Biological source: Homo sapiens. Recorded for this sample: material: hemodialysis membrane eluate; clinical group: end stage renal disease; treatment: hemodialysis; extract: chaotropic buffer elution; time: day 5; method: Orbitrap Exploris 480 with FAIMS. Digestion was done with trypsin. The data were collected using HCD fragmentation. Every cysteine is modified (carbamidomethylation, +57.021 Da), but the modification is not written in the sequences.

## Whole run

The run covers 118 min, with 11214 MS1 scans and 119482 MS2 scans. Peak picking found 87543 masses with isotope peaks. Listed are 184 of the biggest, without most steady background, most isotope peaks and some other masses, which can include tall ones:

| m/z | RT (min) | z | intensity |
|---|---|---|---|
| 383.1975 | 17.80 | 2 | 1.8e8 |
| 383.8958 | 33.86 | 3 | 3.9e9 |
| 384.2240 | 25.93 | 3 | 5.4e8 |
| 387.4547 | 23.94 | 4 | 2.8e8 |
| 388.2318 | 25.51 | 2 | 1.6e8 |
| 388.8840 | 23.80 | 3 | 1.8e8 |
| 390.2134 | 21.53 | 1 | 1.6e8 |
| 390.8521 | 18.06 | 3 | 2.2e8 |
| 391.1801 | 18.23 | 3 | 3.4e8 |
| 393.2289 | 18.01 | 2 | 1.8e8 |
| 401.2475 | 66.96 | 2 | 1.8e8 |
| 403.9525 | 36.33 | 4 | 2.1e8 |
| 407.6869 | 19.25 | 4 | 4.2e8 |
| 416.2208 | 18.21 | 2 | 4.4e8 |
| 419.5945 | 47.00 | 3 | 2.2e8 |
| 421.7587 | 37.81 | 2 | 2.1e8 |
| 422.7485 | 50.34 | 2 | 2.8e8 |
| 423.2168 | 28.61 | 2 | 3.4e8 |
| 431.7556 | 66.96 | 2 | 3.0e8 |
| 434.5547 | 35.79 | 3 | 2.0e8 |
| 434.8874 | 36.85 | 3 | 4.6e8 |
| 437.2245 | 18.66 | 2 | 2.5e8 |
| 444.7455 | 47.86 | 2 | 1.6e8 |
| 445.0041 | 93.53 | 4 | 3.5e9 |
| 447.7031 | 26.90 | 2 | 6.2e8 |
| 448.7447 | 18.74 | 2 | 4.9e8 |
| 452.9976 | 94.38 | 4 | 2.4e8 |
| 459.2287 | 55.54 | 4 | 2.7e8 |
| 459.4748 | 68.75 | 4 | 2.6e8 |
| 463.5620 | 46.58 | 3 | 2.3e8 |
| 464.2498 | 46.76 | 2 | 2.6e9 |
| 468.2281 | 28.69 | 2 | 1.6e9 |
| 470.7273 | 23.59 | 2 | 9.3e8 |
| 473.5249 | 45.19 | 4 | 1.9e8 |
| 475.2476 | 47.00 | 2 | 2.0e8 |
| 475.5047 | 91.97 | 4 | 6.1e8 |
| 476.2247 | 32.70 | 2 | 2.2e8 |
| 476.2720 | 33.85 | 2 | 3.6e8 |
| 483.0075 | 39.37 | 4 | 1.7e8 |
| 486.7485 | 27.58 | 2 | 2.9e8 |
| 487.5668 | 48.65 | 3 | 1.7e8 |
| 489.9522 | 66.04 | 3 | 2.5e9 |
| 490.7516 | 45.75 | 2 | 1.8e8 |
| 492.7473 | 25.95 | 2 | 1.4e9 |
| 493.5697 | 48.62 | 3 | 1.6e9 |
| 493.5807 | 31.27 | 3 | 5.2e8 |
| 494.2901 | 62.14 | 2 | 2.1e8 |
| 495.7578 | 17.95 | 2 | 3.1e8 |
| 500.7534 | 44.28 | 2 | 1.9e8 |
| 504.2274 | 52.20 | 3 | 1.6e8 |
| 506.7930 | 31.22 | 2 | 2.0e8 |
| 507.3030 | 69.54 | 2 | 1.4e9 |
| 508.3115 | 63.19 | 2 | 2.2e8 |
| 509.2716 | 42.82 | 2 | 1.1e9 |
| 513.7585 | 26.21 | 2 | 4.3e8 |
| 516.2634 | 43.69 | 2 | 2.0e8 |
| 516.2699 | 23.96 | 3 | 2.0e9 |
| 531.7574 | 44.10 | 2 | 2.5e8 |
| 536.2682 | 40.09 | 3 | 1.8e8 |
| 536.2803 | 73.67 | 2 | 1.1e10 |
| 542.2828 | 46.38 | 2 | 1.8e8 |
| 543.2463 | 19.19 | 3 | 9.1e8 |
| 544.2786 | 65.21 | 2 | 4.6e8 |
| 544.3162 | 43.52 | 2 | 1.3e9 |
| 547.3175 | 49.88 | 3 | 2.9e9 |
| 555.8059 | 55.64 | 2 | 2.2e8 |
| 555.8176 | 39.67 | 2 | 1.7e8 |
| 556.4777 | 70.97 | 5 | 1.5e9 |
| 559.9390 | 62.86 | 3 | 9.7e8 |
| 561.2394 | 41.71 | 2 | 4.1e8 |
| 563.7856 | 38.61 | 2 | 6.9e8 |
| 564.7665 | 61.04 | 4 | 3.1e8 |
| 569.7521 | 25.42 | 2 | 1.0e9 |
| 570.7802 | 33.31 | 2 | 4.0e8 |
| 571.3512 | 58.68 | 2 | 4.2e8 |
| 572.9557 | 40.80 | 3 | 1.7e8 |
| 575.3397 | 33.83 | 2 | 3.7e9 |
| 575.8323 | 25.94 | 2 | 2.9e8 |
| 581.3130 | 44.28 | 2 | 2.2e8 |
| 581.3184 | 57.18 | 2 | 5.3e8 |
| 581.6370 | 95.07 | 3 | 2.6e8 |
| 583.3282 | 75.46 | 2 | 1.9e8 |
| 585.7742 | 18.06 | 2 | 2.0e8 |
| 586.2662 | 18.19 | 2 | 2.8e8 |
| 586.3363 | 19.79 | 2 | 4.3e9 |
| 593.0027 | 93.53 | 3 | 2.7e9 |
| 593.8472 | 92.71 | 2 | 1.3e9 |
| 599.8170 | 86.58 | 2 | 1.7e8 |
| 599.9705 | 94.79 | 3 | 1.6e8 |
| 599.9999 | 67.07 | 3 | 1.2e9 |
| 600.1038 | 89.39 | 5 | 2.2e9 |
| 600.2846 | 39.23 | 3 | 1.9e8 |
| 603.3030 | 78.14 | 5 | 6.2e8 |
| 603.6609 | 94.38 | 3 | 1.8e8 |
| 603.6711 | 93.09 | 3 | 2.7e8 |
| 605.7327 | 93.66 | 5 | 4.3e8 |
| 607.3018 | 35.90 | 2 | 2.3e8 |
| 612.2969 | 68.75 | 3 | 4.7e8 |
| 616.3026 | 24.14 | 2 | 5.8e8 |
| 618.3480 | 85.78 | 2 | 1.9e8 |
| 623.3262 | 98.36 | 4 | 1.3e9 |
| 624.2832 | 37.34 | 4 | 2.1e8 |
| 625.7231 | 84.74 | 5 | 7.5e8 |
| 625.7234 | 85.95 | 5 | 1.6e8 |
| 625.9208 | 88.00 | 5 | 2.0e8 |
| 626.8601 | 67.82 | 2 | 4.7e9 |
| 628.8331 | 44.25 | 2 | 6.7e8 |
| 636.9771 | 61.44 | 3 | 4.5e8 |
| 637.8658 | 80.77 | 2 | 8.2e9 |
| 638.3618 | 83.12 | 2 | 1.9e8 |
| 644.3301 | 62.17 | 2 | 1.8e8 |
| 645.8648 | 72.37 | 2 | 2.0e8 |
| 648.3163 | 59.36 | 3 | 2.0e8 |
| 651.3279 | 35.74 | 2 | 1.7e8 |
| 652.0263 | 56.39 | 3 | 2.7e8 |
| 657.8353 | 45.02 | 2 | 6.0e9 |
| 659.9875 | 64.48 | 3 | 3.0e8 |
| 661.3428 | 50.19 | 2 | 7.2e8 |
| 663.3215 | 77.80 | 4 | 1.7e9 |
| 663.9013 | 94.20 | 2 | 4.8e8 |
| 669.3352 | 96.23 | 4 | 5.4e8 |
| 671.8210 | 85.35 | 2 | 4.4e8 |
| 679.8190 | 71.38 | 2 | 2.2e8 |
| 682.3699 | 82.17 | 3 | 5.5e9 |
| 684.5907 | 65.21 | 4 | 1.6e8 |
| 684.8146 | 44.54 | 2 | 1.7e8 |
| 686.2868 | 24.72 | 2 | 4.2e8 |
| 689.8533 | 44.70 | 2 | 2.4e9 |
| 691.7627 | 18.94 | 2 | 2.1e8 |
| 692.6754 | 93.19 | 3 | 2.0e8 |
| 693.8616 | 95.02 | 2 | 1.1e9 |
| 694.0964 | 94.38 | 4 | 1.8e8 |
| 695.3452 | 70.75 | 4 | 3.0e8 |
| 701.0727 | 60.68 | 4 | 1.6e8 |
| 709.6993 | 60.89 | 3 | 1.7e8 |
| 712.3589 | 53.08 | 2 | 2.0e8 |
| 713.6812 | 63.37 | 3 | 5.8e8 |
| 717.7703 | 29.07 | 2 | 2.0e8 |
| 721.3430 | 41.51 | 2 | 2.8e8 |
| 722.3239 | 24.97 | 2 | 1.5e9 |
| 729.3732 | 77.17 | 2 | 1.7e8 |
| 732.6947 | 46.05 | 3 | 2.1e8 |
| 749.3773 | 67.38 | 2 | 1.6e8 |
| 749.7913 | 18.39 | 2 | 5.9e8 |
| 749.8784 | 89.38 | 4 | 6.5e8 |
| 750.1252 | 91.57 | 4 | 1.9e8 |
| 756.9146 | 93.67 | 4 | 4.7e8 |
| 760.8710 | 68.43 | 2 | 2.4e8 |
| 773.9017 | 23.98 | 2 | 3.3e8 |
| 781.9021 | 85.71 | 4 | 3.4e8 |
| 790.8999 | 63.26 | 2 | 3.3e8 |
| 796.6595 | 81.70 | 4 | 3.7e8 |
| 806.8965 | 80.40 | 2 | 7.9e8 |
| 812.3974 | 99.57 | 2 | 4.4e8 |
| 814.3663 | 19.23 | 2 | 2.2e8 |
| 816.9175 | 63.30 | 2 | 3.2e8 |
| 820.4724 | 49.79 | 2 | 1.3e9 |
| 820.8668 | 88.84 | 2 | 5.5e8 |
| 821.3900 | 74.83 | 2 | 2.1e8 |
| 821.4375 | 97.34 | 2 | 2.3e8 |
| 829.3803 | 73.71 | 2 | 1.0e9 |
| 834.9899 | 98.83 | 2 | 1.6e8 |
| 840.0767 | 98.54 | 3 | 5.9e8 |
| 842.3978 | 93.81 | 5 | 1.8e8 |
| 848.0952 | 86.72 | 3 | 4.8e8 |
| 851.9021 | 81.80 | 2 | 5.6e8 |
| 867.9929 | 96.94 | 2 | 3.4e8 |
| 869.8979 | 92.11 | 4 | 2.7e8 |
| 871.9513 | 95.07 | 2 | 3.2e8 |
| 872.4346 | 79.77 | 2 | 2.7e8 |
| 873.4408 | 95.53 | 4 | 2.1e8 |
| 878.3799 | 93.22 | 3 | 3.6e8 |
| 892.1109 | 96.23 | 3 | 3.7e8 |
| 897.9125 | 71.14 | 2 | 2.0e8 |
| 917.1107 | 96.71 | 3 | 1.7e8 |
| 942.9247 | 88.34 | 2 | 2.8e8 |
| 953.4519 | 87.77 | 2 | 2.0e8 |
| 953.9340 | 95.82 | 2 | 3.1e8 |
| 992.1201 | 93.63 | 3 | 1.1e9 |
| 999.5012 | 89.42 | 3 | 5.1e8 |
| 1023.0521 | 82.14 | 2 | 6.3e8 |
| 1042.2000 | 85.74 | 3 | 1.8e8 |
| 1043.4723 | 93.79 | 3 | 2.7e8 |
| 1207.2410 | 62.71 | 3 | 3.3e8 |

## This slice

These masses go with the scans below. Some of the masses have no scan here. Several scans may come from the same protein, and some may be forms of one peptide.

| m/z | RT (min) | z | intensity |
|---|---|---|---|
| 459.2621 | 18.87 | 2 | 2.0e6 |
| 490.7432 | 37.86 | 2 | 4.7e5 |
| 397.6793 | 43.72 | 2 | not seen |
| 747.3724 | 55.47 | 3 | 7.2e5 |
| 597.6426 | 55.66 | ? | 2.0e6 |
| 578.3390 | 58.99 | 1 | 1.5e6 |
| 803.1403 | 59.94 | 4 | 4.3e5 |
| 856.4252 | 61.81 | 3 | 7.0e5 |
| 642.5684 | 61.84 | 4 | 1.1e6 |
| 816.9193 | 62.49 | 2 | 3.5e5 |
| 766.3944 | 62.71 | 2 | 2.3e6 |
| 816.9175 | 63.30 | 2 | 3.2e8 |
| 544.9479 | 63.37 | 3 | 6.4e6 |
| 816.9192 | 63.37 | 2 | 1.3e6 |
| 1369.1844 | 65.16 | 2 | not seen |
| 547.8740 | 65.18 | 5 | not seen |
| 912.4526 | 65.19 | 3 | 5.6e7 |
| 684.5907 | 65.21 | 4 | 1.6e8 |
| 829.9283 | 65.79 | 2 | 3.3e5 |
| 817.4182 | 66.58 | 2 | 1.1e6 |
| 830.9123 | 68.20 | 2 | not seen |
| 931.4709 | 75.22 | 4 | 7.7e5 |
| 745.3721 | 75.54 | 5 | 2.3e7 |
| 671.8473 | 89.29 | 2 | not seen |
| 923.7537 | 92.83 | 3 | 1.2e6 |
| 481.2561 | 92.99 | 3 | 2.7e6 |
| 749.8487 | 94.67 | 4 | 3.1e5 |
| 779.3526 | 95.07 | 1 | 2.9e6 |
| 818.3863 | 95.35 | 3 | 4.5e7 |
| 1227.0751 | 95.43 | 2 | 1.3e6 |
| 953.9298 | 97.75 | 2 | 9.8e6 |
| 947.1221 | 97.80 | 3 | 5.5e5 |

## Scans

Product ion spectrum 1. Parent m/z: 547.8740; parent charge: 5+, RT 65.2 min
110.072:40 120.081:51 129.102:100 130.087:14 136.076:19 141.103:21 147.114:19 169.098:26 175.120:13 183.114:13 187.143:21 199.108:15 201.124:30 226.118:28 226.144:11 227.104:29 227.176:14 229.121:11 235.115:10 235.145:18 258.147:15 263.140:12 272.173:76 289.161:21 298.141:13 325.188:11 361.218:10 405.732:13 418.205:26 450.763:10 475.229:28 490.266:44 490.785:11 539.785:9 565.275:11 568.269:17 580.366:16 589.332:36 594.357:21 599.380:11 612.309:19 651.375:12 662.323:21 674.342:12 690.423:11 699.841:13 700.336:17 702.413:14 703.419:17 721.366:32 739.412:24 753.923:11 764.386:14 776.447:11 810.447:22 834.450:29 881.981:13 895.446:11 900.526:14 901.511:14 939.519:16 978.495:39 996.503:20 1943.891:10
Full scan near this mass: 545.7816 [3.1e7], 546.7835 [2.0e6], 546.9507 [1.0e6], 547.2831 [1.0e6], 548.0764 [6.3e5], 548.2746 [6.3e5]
Rank 1: APEPISTQSHSVLILFHSDNSGENR
Chance of being right: 90%
Protein: Mannan-binding lectin serine protease 1 (MASP1, P48740)
Peaks accounted for:
110.072  immonium H
120.081  immonium F
141.103  a2
169.098  b2
175.120  y1
289.161  y2
298.141  b3
418.205  y3
475.229  y4
490.266  b5-H2O
568.269  b11++
674.342  b13++
Probable co-eluting peptide: YVIGVGDAFR (2+), giving b2 263.140, y5 565.275, b6 589.332, y7 721.366, y8 834.450

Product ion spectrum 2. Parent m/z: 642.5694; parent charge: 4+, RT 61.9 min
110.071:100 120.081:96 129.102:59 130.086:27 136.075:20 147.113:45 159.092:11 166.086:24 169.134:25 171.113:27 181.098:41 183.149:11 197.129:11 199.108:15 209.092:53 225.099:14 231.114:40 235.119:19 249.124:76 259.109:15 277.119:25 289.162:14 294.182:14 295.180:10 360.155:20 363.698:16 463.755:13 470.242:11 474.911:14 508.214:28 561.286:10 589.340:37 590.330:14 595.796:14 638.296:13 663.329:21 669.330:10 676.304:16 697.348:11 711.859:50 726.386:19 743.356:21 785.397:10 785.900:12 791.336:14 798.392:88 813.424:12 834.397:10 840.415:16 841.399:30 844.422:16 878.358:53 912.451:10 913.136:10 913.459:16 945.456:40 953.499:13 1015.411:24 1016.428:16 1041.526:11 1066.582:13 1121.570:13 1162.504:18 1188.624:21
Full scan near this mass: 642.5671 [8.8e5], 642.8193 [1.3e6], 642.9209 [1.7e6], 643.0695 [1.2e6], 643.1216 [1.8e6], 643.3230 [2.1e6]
Rank 1: EPISTQSHSVLILFHSDNSGENR
Chance of being right: 99%
Protein: Mannan-binding lectin serine protease 1 (MASP1, P48740)
Peaks accounted for:
110.071  immonium H
120.081  immonium F
199.108  a2
209.092  b2-H2O
289.162  y2
508.214  y9++
638.296  y11++
669.330  b18+++
676.304  y6
743.356  b7
791.336  y7
798.392  b22+++
844.422  y15++
878.358  y8
1015.411  y9
1162.504  y10

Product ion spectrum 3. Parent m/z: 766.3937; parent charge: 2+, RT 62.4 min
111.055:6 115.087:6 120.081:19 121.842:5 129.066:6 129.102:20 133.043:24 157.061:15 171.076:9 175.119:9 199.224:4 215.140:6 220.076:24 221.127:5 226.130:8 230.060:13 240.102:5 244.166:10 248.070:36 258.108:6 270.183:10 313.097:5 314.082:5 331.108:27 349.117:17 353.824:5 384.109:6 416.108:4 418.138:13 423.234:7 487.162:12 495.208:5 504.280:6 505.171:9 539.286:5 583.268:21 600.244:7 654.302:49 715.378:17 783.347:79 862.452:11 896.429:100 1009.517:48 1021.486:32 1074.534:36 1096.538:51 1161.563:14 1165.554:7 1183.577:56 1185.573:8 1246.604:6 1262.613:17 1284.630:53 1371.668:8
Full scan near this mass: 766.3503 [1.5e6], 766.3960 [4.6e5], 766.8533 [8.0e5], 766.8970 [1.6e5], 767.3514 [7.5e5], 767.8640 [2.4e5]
Rank 1: GVITSPDFPNPYPK
Chance of being right: 99%
Protein: Mannan-binding lectin serine protease 1 (MASP1, P48740)
Peaks accounted for:
120.081  immonium F
129.102  a2
244.166  y2
270.183  b3
504.280  y4
715.378  y6
862.452  y7
1074.534  y9
1161.563  y10
1262.613  y11

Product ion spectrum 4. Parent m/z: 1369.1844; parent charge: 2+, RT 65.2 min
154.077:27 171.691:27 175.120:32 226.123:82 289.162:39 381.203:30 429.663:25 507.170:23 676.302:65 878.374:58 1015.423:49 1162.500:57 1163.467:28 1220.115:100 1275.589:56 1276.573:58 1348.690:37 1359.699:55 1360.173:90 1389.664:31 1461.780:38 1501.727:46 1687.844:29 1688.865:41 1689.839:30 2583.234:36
Rank 1: APEPISTQ(+0.98)SHSVLILFHSDNSGENR via the M+1 peak
Chance of being right: 75%
Other candidates: APEPISTQSHSVLILFHSDNSGENR via the M+2 peak (confidence 15%)
The extra dalton could be deamidation or an isotope peak.
Protein: Mannan-binding lectin serine protease 1 (MASP1, P48740)
Peaks accounted for, assuming the first:
175.120  y1
289.162  y2
676.302  y6
878.374  y8
1015.423  y9
1162.500  y10
1220.115  y22++
1275.589  y11
1348.690  b13
1360.173  parent-NH3++
1461.780  b14
1501.727  y13
1687.844  y15

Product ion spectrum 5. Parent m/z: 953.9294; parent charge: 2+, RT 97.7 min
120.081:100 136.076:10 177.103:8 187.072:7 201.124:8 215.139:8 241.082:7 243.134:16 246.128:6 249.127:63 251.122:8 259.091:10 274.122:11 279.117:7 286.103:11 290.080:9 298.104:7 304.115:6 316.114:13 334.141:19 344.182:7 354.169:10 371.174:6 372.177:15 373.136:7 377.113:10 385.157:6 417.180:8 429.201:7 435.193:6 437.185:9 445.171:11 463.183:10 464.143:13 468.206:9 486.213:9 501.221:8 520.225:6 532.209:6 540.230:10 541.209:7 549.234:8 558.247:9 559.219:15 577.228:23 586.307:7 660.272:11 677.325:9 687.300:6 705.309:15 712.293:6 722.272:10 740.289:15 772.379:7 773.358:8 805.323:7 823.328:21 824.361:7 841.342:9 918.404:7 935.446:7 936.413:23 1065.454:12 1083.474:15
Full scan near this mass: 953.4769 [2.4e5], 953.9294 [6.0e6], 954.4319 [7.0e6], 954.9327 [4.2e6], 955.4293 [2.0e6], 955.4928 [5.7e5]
Rank 1: SSECLYTIELEEGFMV
Chance of being right: 90%
Protein: Mannan-binding lectin serine protease 1 (MASP1, P48740)
Peaks accounted for:
120.081  immonium F
136.076  immonium Y
187.072  EG internal
215.139  TI internal
241.082  EE-H2O internal
243.134  IE internal
246.128  CL-CO internal
249.127  y2
251.122  FM-CO internal
259.091  EE internal
274.122  CL internal
279.117  FM internal
286.103  b3-H2O
290.080  EC internal
298.104  EEG-H2O internal
304.115  b3
316.114  EEG internal
334.141  EGF internal
344.182  TIE internal
354.169  ELE-H2O internal
372.177  ELE internal
377.113  SEC internal
429.201  LEEG internal
437.185  CLY internal
463.183  EEGF internal
464.143  b4
501.221  ELEE internal
549.234  a5
559.219  b5-H2O
577.228  b5
722.272  b6-H2O
740.289  b6
823.328  b7-H2O
841.342  b7
936.413  b8-H2O
1065.454  b9-H2O
1083.474  b9

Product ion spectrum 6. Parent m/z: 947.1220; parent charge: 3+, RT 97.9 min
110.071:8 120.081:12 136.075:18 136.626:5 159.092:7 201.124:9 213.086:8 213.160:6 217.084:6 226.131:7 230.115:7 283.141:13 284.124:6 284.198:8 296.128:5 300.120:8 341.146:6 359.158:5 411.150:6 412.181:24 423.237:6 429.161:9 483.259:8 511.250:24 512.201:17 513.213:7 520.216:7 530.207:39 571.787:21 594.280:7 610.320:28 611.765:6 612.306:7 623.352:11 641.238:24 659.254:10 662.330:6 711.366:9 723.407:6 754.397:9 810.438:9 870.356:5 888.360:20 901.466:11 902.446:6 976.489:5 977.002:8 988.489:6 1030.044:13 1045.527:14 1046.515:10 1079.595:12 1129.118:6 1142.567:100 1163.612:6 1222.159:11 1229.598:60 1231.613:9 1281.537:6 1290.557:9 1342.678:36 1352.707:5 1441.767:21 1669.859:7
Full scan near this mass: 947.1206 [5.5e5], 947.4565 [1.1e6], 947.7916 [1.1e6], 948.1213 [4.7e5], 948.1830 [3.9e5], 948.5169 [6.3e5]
Rank 1: (-18.01)-ETTDTEQTPGQEVVLSPGSFMSITFR
Chance of being right: 75%
Other candidates: something else (confidence 25%)
Protein: Mannan-binding lectin serine protease 1 (MASP1, P48740), if the peptide is right
Peaks accounted for:
120.081  immonium F
201.124  LS internal
213.086  b2
213.160  VL internal
217.084  TD internal
230.115  QT internal
283.141  PGQ internal
296.128  b3-H2O
341.146  TEQ-H2O internal
359.158  TEQ internal
411.150  b4-H2O
412.181  PGQE internal
423.237  y3
429.161  b4
511.250  PGQEV internal
512.201  b5-H2O
530.207  b5
571.787  y10++
610.320  PGQEVV internal
623.352  y5
641.238  b6-H2O
659.254  b6
754.397  y6
870.356  b8-H2O
888.360  b8
901.466  y7
976.489  y18++
988.489  y8
1045.527  y9
1142.567  y10
1229.598  y11
1281.537  b12-H2O
1342.678  y12
1441.767  y13
1669.859  y15

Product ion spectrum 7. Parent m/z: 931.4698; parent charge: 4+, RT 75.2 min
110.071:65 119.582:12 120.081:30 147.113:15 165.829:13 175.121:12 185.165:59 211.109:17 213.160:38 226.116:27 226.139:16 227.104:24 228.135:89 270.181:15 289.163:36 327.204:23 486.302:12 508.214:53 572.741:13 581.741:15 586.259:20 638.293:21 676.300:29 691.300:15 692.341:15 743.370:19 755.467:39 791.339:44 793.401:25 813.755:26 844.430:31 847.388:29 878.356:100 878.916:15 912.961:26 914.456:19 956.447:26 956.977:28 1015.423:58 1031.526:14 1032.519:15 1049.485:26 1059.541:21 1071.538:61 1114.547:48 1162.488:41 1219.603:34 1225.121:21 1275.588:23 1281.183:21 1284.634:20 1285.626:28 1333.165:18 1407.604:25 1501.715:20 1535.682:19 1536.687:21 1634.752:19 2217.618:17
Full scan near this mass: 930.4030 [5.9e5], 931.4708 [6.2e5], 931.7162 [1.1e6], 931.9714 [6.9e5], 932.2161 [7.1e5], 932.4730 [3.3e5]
Compared with scan 2, the neutral mass is about 1155.60 Da heavier. Shared peaks include scan 2's y6, y7, y8, y9, y9++, y10, y11++ and y15++.
Rank 1: VLGPFCGEKAPEPISTQSHSVLILFHSDNSGENR
Chance of being right: 90%
Protein: Mannan-binding lectin serine protease 1 (MASP1, P48740)
Peaks accounted for:
110.071  immonium H
120.081  immonium F
175.121  y1
185.165  a2
213.160  b2
227.104  PE internal
270.181  b3
289.163  y2
508.214  y9++
572.741  y10-H2O++
581.741  y10++
638.293  y11++
676.300  y6
743.370  y20+++
791.339  y7
844.430  y15++
878.356  y8
912.961  y16++
1015.423  y9
1059.541  b10
1114.547  y20++
1162.488  y10
1219.603  y22++
1275.588  y11
1281.183  b24++
1285.626  b12
1501.715  y13

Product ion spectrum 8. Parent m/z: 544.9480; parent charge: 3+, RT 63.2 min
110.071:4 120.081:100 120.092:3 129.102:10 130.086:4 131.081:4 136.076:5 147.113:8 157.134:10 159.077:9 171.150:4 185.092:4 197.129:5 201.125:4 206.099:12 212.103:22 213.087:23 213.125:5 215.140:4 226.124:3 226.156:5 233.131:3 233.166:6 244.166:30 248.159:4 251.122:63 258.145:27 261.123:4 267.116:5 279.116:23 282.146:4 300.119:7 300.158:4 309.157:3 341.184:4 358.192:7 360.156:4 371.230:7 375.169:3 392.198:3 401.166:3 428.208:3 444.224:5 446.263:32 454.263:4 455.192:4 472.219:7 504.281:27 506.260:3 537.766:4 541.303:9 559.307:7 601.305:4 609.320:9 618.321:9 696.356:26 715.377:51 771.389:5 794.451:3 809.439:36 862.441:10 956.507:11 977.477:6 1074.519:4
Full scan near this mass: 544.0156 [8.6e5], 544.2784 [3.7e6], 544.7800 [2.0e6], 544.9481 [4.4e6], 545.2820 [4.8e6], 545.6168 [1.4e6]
Against scan 3, the neutral mass is about 101.05 Da heavier. Shared peaks include that scan's y2, y4, y6, y7 and y9. Shifted by that mass: scan 3's b3 to 371.230 (b4 here).
Rank 1: TGVITSPDFPNPYPK
Chance of being right: 99%
Protein: Mannan-binding lectin serine protease 1 (MASP1, P48740)
Peaks accounted for:
120.081  immonium F
129.102  y1-H2O
130.086  y1-NH3
131.081  a2
136.076  immonium Y
147.113  y1
159.077  b2
185.092  SP internal
197.129  IT-H2O internal
212.103  PN internal
213.087  PD internal
215.140  IT internal
226.156  y2-H2O
244.166  y2
258.145  b3
261.123  PY internal
300.119  SPD internal
309.157  PNP internal
358.192  y6++
360.156  PDF internal
371.230  b4
375.169  NPY internal
401.166  TSPD internal
454.263  b5-H2O
472.219  PNPY internal
504.281  y4
537.766  y9++
541.303  b6-H2O
559.307  b6
618.321  y5
715.377  y6
771.389  b8
862.441  y7
977.477  y8
1074.519  y9

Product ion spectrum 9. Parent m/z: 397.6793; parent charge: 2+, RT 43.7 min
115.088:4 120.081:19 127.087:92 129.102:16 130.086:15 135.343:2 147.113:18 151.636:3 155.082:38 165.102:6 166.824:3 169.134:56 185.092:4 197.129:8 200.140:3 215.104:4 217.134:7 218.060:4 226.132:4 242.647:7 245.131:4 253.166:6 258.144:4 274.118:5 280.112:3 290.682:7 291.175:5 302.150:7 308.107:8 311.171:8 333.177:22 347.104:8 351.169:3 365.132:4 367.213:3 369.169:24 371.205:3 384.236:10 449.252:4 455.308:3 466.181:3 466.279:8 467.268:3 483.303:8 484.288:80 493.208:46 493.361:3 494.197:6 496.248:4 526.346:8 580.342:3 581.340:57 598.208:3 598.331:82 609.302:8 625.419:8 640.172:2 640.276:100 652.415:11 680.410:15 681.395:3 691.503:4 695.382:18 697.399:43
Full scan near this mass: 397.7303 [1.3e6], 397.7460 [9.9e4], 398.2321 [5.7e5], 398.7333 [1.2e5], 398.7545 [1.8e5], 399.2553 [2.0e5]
Rank 1: GPFCGEK
Chance of being right: 98%
Protein: Mannan-binding lectin serine protease 1 (MASP1, P48740)
Peaks accounted for:
120.081  immonium F
127.087  a2
129.102  y1-H2O
130.086  y1-NH3
147.113  y1
155.082  b2
258.144  y2-H2O
302.150  b3
333.177  y3
347.104  CGE internal
369.169  y6++
493.208  y4
640.276  y5

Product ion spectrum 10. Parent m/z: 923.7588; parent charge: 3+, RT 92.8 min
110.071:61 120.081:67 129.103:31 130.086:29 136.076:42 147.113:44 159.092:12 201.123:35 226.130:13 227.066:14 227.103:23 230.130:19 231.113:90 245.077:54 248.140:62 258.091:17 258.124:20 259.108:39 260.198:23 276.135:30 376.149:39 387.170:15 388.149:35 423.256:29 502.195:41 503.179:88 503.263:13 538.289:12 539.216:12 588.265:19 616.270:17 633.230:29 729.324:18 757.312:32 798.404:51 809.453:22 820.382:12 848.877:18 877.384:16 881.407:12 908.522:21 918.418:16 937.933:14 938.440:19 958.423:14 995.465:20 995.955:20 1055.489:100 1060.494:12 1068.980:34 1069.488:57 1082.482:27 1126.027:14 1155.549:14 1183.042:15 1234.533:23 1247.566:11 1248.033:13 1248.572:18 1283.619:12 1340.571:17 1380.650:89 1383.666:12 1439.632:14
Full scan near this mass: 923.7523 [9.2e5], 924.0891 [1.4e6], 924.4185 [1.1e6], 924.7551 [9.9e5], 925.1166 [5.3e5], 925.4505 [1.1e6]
Rank 1: QFEDIFDIEDHPEVPCPYDYIK
Chance of being right: 99%
Protein: Mannan-binding lectin serine protease 1 (MASP1, P48740)
Peaks accounted for:
110.071  immonium H
120.081  immonium F
129.103  y1-H2O
130.086  y1-NH3
136.076  immonium Y
147.113  y1
227.066  ED-H2O internal
227.103  PE internal
245.077  ED internal
248.140  a2
258.091  PC internal
258.124  b2-H2O
259.108  b2-NH3
260.198  y2
276.135  b2
376.149  PYD internal
387.170  b3-H2O
388.149  b3-NH3
423.256  y3
502.195  b4-H2O
503.179  b4-NH3
538.289  y4
539.216  PYDY internal
616.270  b5-NH3
633.230  PCPYD internal
798.404  y6
848.877  b14-H2O++
877.384  b7-H2O
881.407  y14++
937.933  y15++
938.440  y15++ isotope
958.423  y7
995.465  y16++
1055.489  y8
1068.980  y17++
1069.488  y17++ isotope
1183.042  y19++
1234.533  b10-H2O
1247.566  y20++
1283.619  y10
1380.650  y11

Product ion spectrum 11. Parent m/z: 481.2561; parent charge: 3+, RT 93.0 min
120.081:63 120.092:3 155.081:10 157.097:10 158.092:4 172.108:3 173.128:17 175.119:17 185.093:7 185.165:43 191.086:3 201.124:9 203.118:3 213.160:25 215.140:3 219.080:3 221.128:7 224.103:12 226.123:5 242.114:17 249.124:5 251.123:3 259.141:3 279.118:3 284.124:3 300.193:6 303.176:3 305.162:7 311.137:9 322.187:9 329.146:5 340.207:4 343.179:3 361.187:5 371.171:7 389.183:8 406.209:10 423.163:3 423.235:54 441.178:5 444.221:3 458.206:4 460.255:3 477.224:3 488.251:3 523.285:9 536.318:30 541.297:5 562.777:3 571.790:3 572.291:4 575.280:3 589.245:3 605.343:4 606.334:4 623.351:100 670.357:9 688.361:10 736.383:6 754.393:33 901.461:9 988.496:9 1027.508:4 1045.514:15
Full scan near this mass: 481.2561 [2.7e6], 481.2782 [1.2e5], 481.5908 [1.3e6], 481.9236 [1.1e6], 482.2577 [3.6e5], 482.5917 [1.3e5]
Rank 1: VLSPGSFMSITFR
Chance of being right: 99%
Protein: Mannan-binding lectin serine protease 1 (MASP1, P48740)
Peaks accounted for:
120.081  immonium F
155.081  PG internal
157.097  SP-CO internal
158.092  y1-NH3
173.128  LS-CO internal
175.119  y1
185.093  SP internal
185.165  a2
191.086  MS-CO internal
201.124  LS internal
203.118  y3-H2O++
213.160  b2
215.140  IT internal
219.080  MS internal
221.128  TF-CO internal
224.103  SPG-H2O internal
242.114  SPG internal
249.124  TF internal
251.123  FM-CO internal
279.118  FM internal
300.193  b3
303.176  y5-H2O++
305.162  y2-NH3
322.187  y2
329.146  SPGS internal
389.183  PGSF internal
406.209  y3-NH3
423.235  y3
523.285  b6-H2O
536.318  y4
541.297  b6
562.777  y10-H2O++
571.790  y10++
572.291  y10++ isotope
605.343  y5-H2O
623.351  y5
670.357  b7-H2O
688.361  b7
736.383  y6-H2O
754.393  y6
901.461  y7
988.496  y8
1027.508  y9-H2O
1045.514  y9

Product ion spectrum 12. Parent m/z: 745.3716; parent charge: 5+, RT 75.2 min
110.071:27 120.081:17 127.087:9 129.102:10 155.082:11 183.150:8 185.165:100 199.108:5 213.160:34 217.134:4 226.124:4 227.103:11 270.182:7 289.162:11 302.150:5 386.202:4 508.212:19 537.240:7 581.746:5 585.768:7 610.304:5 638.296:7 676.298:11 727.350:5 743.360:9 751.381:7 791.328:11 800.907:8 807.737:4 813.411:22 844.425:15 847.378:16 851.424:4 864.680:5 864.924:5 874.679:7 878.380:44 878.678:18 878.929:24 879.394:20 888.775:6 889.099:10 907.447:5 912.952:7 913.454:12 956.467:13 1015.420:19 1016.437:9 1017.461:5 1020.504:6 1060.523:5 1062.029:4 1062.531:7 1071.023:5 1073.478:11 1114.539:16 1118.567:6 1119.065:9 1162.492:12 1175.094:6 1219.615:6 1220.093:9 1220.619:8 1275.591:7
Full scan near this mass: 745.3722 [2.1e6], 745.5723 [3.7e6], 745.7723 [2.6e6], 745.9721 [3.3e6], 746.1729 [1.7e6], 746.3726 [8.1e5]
Same neutral mass as scan 7, in a different charge state and at about the same time. Recurring here: scan 7's y10++, y11, y11++, y15++, y16++, y20++, y20+++ and y22++.
Rank 1: VLGPFCGEKAPEPISTQSHSVLILFHSDNSGENR
Chance of being right: 99%
Protein: Mannan-binding lectin serine protease 1 (MASP1, P48740)
Peaks accounted for:
110.071  immonium H
120.081  immonium F
127.087  GP-CO internal
155.082  GP internal
185.165  a2
199.108  PE-CO internal
213.160  b2
227.103  PE internal
270.182  b3
289.162  y2
302.150  GPF internal
386.202  GEKA internal
508.212  y9++
581.746  y10++
638.296  y11++
676.298  y6
743.360  y20+++
751.381  y13++
791.328  y7
800.907  y14++
813.411  y22+++
844.425  y15++
888.775  y24+++
912.952  y16++
913.454  y16++ isotope
956.467  y17++
1015.420  y9
1020.504  y18++
1062.029  b20++
1062.531  b20++ isotope
1071.023  y19++
1114.539  y20++
1162.492  y10
1219.615  y22++
1275.591  y11

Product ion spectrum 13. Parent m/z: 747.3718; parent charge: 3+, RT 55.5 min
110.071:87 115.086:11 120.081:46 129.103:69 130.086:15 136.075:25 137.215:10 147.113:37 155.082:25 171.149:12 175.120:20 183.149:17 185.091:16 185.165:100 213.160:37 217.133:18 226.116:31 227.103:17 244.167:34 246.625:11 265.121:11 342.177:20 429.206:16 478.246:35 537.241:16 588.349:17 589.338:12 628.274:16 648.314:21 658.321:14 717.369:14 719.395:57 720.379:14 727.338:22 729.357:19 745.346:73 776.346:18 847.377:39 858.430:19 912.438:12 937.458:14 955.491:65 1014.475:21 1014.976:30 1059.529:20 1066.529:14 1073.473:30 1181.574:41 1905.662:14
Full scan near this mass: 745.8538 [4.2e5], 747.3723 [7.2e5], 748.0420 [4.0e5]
Rank 1: VLGPFCGEKAPEPISTQSHSV
Chance of being right: 90%
Protein: Mannan-binding lectin serine protease 1 (MASP1, P48740)
Peaks accounted for:
110.071  immonium H
120.081  immonium F
155.082  GP internal
185.165  a2
213.160  b2
227.103  PE internal
342.177  y3
429.206  y4
478.246  y9++
658.321  y6
727.338  y7-H2O
745.346  y7
858.430  y8
955.491  y9
1014.475  y19++
1014.976  y19++ isotope
1059.529  b10
1066.529  y10-H2O
1181.574  y11

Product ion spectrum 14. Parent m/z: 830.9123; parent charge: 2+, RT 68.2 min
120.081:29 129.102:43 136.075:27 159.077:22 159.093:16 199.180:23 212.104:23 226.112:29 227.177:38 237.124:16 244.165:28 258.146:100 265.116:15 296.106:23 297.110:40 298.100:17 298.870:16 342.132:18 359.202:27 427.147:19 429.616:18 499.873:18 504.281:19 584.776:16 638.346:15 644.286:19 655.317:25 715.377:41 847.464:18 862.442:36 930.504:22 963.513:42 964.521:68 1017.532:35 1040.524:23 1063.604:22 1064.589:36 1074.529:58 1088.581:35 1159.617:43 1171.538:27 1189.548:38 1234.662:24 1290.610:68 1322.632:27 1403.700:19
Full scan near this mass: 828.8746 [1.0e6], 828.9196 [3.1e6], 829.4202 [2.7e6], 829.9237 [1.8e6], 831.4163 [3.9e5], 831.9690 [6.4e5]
Compared with scan 8, this peptide measures about 27.99 Da heavier. Recurring here: that scan's b2, b3, y2, y4, y6, y7 and y9.
Rank 1: TGVITS(+27.99)PDFPNPYPK
Chance of being right: 90%
Protein: Mannan-binding lectin serine protease 1 (MASP1, P48740)
Peaks accounted for:
120.081  immonium F
129.102  y1-H2O
136.075  immonium Y
159.077  b2
244.165  y2
258.146  b3
504.281  y4
715.377  y6
862.442  y7
1074.529  y9
1171.538  y10-H2O
1189.548  y10
1290.610  y11
1403.700  y12

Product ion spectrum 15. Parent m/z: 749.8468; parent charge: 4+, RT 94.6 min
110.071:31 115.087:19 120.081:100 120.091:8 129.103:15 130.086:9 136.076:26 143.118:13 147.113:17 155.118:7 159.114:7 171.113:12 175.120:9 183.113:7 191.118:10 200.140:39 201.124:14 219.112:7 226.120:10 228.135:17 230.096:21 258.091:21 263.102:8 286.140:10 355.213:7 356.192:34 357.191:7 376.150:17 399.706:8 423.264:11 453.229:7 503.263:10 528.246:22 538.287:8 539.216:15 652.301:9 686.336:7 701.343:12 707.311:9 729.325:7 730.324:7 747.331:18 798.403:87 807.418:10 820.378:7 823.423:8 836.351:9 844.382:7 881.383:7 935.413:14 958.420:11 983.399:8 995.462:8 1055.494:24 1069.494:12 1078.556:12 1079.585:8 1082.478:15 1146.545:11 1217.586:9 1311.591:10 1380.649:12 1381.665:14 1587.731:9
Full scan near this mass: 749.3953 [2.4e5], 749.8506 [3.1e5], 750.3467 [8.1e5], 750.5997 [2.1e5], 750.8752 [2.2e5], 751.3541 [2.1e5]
Against scan 10, the neutral mass is about 227.10 Da heavier. Shared peaks include that scan's y1, y3, y4, y6, y7, y8, y11 and y16++.
Rank 1: NLQFEDIFDIEDHPEVPCPYDYIK
Chance of being right: 99%
Protein: Mannan-binding lectin serine protease 1 (MASP1, P48740)
Peaks accounted for:
110.071  immonium H
120.081  immonium F
129.103  y1-H2O
130.086  y1-NH3
136.076  immonium Y
147.113  y1
200.140  a2
228.135  b2
230.096  PC-CO internal
258.091  PC internal
263.102  FD internal
356.192  b3
376.150  PYD internal
399.706  y6++
423.264  y3
503.263  b4
528.246  y8++
538.287  y4
539.216  PYDY internal
652.301  PYDYI internal
701.343  y5
729.325  b6-H2O
747.331  b6
798.403  y6
881.383  y14++
958.420  y7
995.462  y16++
1055.494  y8
1217.586  b10-H2O
1380.649  y11

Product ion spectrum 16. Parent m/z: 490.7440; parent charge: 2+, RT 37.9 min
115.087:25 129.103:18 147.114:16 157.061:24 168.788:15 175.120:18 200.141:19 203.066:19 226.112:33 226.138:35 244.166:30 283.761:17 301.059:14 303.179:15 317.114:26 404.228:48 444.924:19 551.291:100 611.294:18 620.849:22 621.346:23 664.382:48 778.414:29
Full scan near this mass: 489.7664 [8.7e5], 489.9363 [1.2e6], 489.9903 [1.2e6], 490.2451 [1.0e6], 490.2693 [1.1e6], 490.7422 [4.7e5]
Rank 1: SDNLFTQR
Chance of being right: 99%
Protein: Mannan-binding lectin serine protease 1 (MASP1, P48740)
Peaks accounted for:
175.120  y1
203.066  b2
303.179  y2
317.114  b3
404.228  y3
551.291  y4
664.382  y5
778.414  y6

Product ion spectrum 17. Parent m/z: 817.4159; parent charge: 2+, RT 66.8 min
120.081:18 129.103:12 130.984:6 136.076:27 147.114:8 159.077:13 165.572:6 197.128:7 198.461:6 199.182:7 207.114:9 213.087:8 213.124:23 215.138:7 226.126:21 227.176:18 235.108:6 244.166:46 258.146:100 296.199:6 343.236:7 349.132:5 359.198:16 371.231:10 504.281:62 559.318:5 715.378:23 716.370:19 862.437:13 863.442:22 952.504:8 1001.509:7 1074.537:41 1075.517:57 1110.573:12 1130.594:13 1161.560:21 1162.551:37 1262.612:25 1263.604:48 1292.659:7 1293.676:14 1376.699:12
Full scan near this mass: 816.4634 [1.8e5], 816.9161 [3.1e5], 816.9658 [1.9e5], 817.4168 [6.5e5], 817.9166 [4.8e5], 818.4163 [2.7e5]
Relative to scan 8, this peptide measures about 1.00 Da heavier. The peaks in common include scan 8's b2, b3, b4, b6, y1, y2 and y4. Shifted by that mass: that scan's y6 to 716.370, y7 to 863.442, y9 to 1075.517.
Rank 1: TGVITSPDFPN(+0.98)PYPK
Chance of being right: 98%
Protein: Mannan-binding lectin serine protease 1 (MASP1, P48740)
Peaks accounted for:
120.081  immonium F
129.103  y1-H2O
136.076  immonium Y
147.114  y1
159.077  b2
213.087  PD internal
244.166  y2
258.146  b3
343.236  a4
371.231  b4
504.281  y4
559.318  b6
716.370  y6
863.442  y7
1075.517  y9
1162.551  y10
1263.604  y11
1376.699  y12

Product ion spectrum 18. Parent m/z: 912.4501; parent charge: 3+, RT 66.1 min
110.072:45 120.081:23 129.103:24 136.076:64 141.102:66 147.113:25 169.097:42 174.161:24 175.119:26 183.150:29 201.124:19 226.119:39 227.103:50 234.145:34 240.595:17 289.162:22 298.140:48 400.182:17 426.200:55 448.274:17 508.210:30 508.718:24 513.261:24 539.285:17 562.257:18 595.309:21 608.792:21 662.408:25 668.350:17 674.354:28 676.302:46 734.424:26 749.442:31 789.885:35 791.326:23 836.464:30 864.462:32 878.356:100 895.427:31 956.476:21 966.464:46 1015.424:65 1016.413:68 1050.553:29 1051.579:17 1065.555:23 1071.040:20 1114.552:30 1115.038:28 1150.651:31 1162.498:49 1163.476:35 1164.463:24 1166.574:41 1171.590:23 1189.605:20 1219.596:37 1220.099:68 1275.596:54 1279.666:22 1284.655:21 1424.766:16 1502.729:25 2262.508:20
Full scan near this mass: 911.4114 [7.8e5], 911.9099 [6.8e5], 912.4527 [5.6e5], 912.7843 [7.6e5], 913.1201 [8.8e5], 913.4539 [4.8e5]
The same neutral mass as scan 1, at another charge. Shared peaks include that scan's b2, b3, b13++, y1 and y2.
Rank 1: APEPISTQSHSVLILFHSDNSGENR
Chance of being right: 99%
Protein: Mannan-binding lectin serine protease 1 (MASP1, P48740)
Peaks accounted for:
110.072  immonium H
120.081  immonium F
141.102  a2
169.097  b2
175.119  y1
289.162  y2
298.140  b3
508.210  y9++
562.257  y5
595.309  b6
608.792  b12-H2O++
674.354  b13++
676.302  y6
791.326  y7
878.356  y8
956.476  y17++
1015.424  y9
1071.040  y19++
1114.552  y20++
1162.498  y10
1219.596  y22++
1220.099  y22++ isotope
1275.596  y11

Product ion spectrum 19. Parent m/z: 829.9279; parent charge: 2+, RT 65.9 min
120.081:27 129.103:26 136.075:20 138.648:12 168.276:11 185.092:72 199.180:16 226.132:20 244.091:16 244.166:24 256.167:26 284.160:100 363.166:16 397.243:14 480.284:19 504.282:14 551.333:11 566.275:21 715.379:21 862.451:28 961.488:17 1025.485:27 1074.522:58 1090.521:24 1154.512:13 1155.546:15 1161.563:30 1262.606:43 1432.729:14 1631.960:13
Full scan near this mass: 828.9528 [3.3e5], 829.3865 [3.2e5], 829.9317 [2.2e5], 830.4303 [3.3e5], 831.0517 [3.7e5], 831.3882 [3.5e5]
Relative to scan 8, the neutral mass is about 26.02 Da heavier. Recurring here: that scan's y2, y4, y6, y7 and y9. Shifted by that mass: that scan's b2 to 185.092, b3 to 284.160, b4 to 397.243.
Rank 1: (+26.02)-TGVITSPDFPNPYPK
Chance of being right: 80%
Other candidates: something else (confidence 20%)
Protein: Mannan-binding lectin serine protease 1 (MASP1, P48740), if the peptide is right
Peaks accounted for:
120.081  immonium F
129.103  y1-H2O
136.075  immonium Y
185.092  b2
244.166  y2
256.167  a3
284.160  b3
397.243  b4
480.284  b5-H2O
504.282  y4
715.379  y6
862.451  y7
1074.522  y9
1161.563  y10
1262.606  y11

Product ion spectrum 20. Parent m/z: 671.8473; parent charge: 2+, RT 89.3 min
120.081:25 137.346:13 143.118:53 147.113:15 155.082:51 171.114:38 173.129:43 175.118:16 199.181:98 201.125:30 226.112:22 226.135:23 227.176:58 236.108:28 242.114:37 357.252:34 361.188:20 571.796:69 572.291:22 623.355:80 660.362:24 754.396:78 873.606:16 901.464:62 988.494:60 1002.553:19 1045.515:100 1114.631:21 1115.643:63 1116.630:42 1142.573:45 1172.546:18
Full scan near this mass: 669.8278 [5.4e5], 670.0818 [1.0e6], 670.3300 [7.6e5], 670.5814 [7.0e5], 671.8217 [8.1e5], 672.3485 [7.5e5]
Against scan 11, this peptide measures about 99.07 Da lighter. The peaks in common include scan 11's y1, y5, y6, y7, y8, y9 and y10++. Shifted by that mass: that scan's b3 to 201.125 (b2 here).
Rank 1: LSPGSFMSITFR
Chance of being right: 99%
Protein: Mannan-binding lectin serine protease 1 (MASP1, P48740)
Peaks accounted for:
120.081  immonium F
155.082  PG internal
173.129  a2
175.118  y1
201.125  b2
242.114  SPG internal
571.796  y10++
623.355  y5
754.396  y6
901.464  y7
988.494  y8
1045.515  y9
1142.573  y10

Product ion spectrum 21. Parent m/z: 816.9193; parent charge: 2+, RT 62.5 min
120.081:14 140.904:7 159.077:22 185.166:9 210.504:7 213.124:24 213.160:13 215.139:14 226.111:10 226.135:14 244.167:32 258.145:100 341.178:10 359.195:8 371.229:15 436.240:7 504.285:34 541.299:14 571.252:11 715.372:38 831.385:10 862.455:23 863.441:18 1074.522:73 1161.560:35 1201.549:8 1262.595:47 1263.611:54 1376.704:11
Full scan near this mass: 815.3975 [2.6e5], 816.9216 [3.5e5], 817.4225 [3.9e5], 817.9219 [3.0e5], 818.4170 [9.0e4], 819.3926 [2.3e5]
The same neutral mass as scan 8, at another charge. Shared peaks include that scan's b2, b3, b4, y2, y4, y6, y7 and y9.
Rank 1: TGVITSPDFPNPYPK
Chance of being right: 99%
Protein: Mannan-binding lectin serine protease 1 (MASP1, P48740)
Peaks accounted for:
120.081  immonium F
159.077  b2
185.166  VI-CO internal
213.160  VI internal
215.139  IT internal
244.167  y2
258.145  b3
371.229  b4
504.285  y4
541.299  b6-H2O
571.252  PDFPN internal
715.372  y6
862.455  y7
1074.522  y9
1161.560  y10
1262.595  y11

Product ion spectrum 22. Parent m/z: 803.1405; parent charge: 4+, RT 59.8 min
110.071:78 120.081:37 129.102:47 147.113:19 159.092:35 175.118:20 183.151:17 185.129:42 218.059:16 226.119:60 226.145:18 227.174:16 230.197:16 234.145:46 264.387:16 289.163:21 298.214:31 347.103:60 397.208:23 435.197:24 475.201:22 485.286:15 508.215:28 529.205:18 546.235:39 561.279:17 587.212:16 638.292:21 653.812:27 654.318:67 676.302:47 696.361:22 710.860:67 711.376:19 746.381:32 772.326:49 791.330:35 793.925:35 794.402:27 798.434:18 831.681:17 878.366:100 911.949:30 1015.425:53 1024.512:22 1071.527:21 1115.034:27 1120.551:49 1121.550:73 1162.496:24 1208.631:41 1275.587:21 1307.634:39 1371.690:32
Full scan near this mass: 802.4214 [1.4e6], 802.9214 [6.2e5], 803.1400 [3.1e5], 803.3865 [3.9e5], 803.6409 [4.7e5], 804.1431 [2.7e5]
Relative to scan 1, this peptide measures about 474.20 Da heavier. The peaks in common include scan 1's y1 and y2. Moved by the same mass: scan 1's b3 to 772.326 (b7 here).
Rank 1: CGEKAPEPISTQSHSVLILFHSDNSGENR
Chance of being right: 99%
Protein: Mannan-binding lectin serine protease 1 (MASP1, P48740)
Peaks accounted for:
110.071  immonium H
120.081  immonium F
175.118  y1
218.059  b2
227.174  LI internal
289.163  y2
347.103  b3
435.197  b8++
475.201  b4
508.215  y9++
529.205  b5-NH3
546.235  b5
638.292  y11++
676.302  y6
772.326  b7
791.330  y7
878.366  y8
1015.425  y9
1162.496  y10
1275.587  y11

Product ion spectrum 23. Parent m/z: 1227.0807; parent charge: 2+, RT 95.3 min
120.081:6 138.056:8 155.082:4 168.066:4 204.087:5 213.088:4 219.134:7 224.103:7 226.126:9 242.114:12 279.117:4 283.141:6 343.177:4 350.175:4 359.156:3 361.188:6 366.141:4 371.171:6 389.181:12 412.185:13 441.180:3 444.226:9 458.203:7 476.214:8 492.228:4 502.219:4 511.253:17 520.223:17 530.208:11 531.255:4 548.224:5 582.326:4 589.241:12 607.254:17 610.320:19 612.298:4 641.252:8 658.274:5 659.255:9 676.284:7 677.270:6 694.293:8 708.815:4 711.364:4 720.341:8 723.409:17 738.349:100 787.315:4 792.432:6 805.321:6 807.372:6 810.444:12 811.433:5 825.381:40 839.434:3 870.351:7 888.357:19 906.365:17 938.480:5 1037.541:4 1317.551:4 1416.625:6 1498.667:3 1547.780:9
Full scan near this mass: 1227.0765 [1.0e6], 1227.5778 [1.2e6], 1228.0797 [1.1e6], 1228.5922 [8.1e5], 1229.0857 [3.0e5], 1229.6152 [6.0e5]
Rank 1: ETTDTEQTPGQEVVLSPGSFMSI
Chance of being right: 99%
Protein: Mannan-binding lectin serine protease 1 (MASP1, P48740)
Peaks accounted for:
120.081  immonium F
155.082  PG internal
213.088  b2-H2O
219.134  y2
224.103  SPG-H2O internal
242.114  SPG internal
279.117  FM internal
283.141  PGQ internal
350.175  y3
359.156  TEQ internal
389.181  PGSF internal
412.185  PGQE internal
511.253  PGQEV internal
520.223  a5
530.208  b5-H2O
548.224  b5
607.254  PGSFMS internal
610.320  PGQEVV internal
659.255  b6-H2O
677.270  b6
720.341  y7-H2O
738.349  y7
787.315  b7-H2O
805.321  b7
807.372  y8-H2O
825.381  y8
888.357  b8-H2O
906.365  b8
938.480  y9
1037.541  y10
1317.551  b12
1416.625  b13
1498.667  b14-NH3
1547.780  y15

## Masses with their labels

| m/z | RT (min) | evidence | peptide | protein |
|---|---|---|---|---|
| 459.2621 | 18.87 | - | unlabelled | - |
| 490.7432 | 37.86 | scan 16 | SDNLFTQR | MASP1 |
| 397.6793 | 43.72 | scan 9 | GPFCGEK | MASP1 |
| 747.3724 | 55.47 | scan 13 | VLGPFCGEKAPEPISTQSHSV | MASP1 |
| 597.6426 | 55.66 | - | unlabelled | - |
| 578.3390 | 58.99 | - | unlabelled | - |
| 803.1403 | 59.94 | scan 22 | CGEKAPEPISTQSHSVLILFHSDNSGENR | MASP1 |
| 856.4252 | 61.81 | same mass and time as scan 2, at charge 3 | EPISTQSHSVLILFHSDNSGENR | MASP1 |
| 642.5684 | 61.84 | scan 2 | EPISTQSHSVLILFHSDNSGENR | MASP1 |
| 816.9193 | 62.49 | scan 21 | TGVITSPDFPNPYPK | MASP1 |
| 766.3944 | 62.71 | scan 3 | GVITSPDFPNPYPK | MASP1 |
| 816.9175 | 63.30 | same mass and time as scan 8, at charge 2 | TGVITSPDFPNPYPK | MASP1 |
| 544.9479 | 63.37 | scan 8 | TGVITSPDFPNPYPK | MASP1 |
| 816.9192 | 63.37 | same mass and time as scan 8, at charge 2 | TGVITSPDFPNPYPK | MASP1 |
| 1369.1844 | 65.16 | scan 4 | APEPISTQ(+0.98)SHSVLILFHSDNSGENR via the M+1 peak (uncertain) | MASP1 |
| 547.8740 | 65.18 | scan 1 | APEPISTQSHSVLILFHSDNSGENR | MASP1 |
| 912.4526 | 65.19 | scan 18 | APEPISTQSHSVLILFHSDNSGENR | MASP1 |
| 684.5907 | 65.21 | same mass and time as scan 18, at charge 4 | APEPISTQSHSVLILFHSDNSGENR | MASP1 |
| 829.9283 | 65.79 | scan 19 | (+26.02)-TGVITSPDFPNPYPK (uncertain) | MASP1, if the peptide is right |
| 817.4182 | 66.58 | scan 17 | TGVITSPDFPN(+0.98)PYPK | MASP1 |
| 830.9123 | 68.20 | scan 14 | TGVITS(+27.99)PDFPNPYPK | MASP1 |
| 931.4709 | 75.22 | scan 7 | VLGPFCGEKAPEPISTQSHSVLILFHSDNSGENR | MASP1 |
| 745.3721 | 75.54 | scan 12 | VLGPFCGEKAPEPISTQSHSVLILFHSDNSGENR | MASP1 |
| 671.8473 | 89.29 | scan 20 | LSPGSFMSITFR | MASP1 |
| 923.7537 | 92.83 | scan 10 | QFEDIFDIEDHPEVPCPYDYIK | MASP1 |
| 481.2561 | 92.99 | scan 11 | VLSPGSFMSITFR | MASP1 |
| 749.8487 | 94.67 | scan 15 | NLQFEDIFDIEDHPEVPCPYDYIK | MASP1 |
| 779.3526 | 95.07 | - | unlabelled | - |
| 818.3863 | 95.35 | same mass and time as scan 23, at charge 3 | ETTDTEQTPGQEVVLSPGSFMSI | MASP1 |
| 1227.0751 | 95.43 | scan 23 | ETTDTEQTPGQEVVLSPGSFMSI | MASP1 |
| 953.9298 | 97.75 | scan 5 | SSECLYTIELEEGFMV | MASP1 |
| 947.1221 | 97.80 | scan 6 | (-18.01)-ETTDTEQTPGQEVVLSPGSFMSITFR (uncertain) | MASP1, if the peptide is right |

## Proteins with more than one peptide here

- Scans 1, 2, 3, 4, 5, 7, 8, 9, 10, 11, 12, 13, 14, 15, 16, 17, 18, 20, 21, 22 and 23: 15 peptides of Mannan-binding lectin serine protease 1 (MASP1, P48740). These scans cover residues 94-119, 186-248 and 255-288 of its 699 residues. Scans 6 and 19 may belong here too.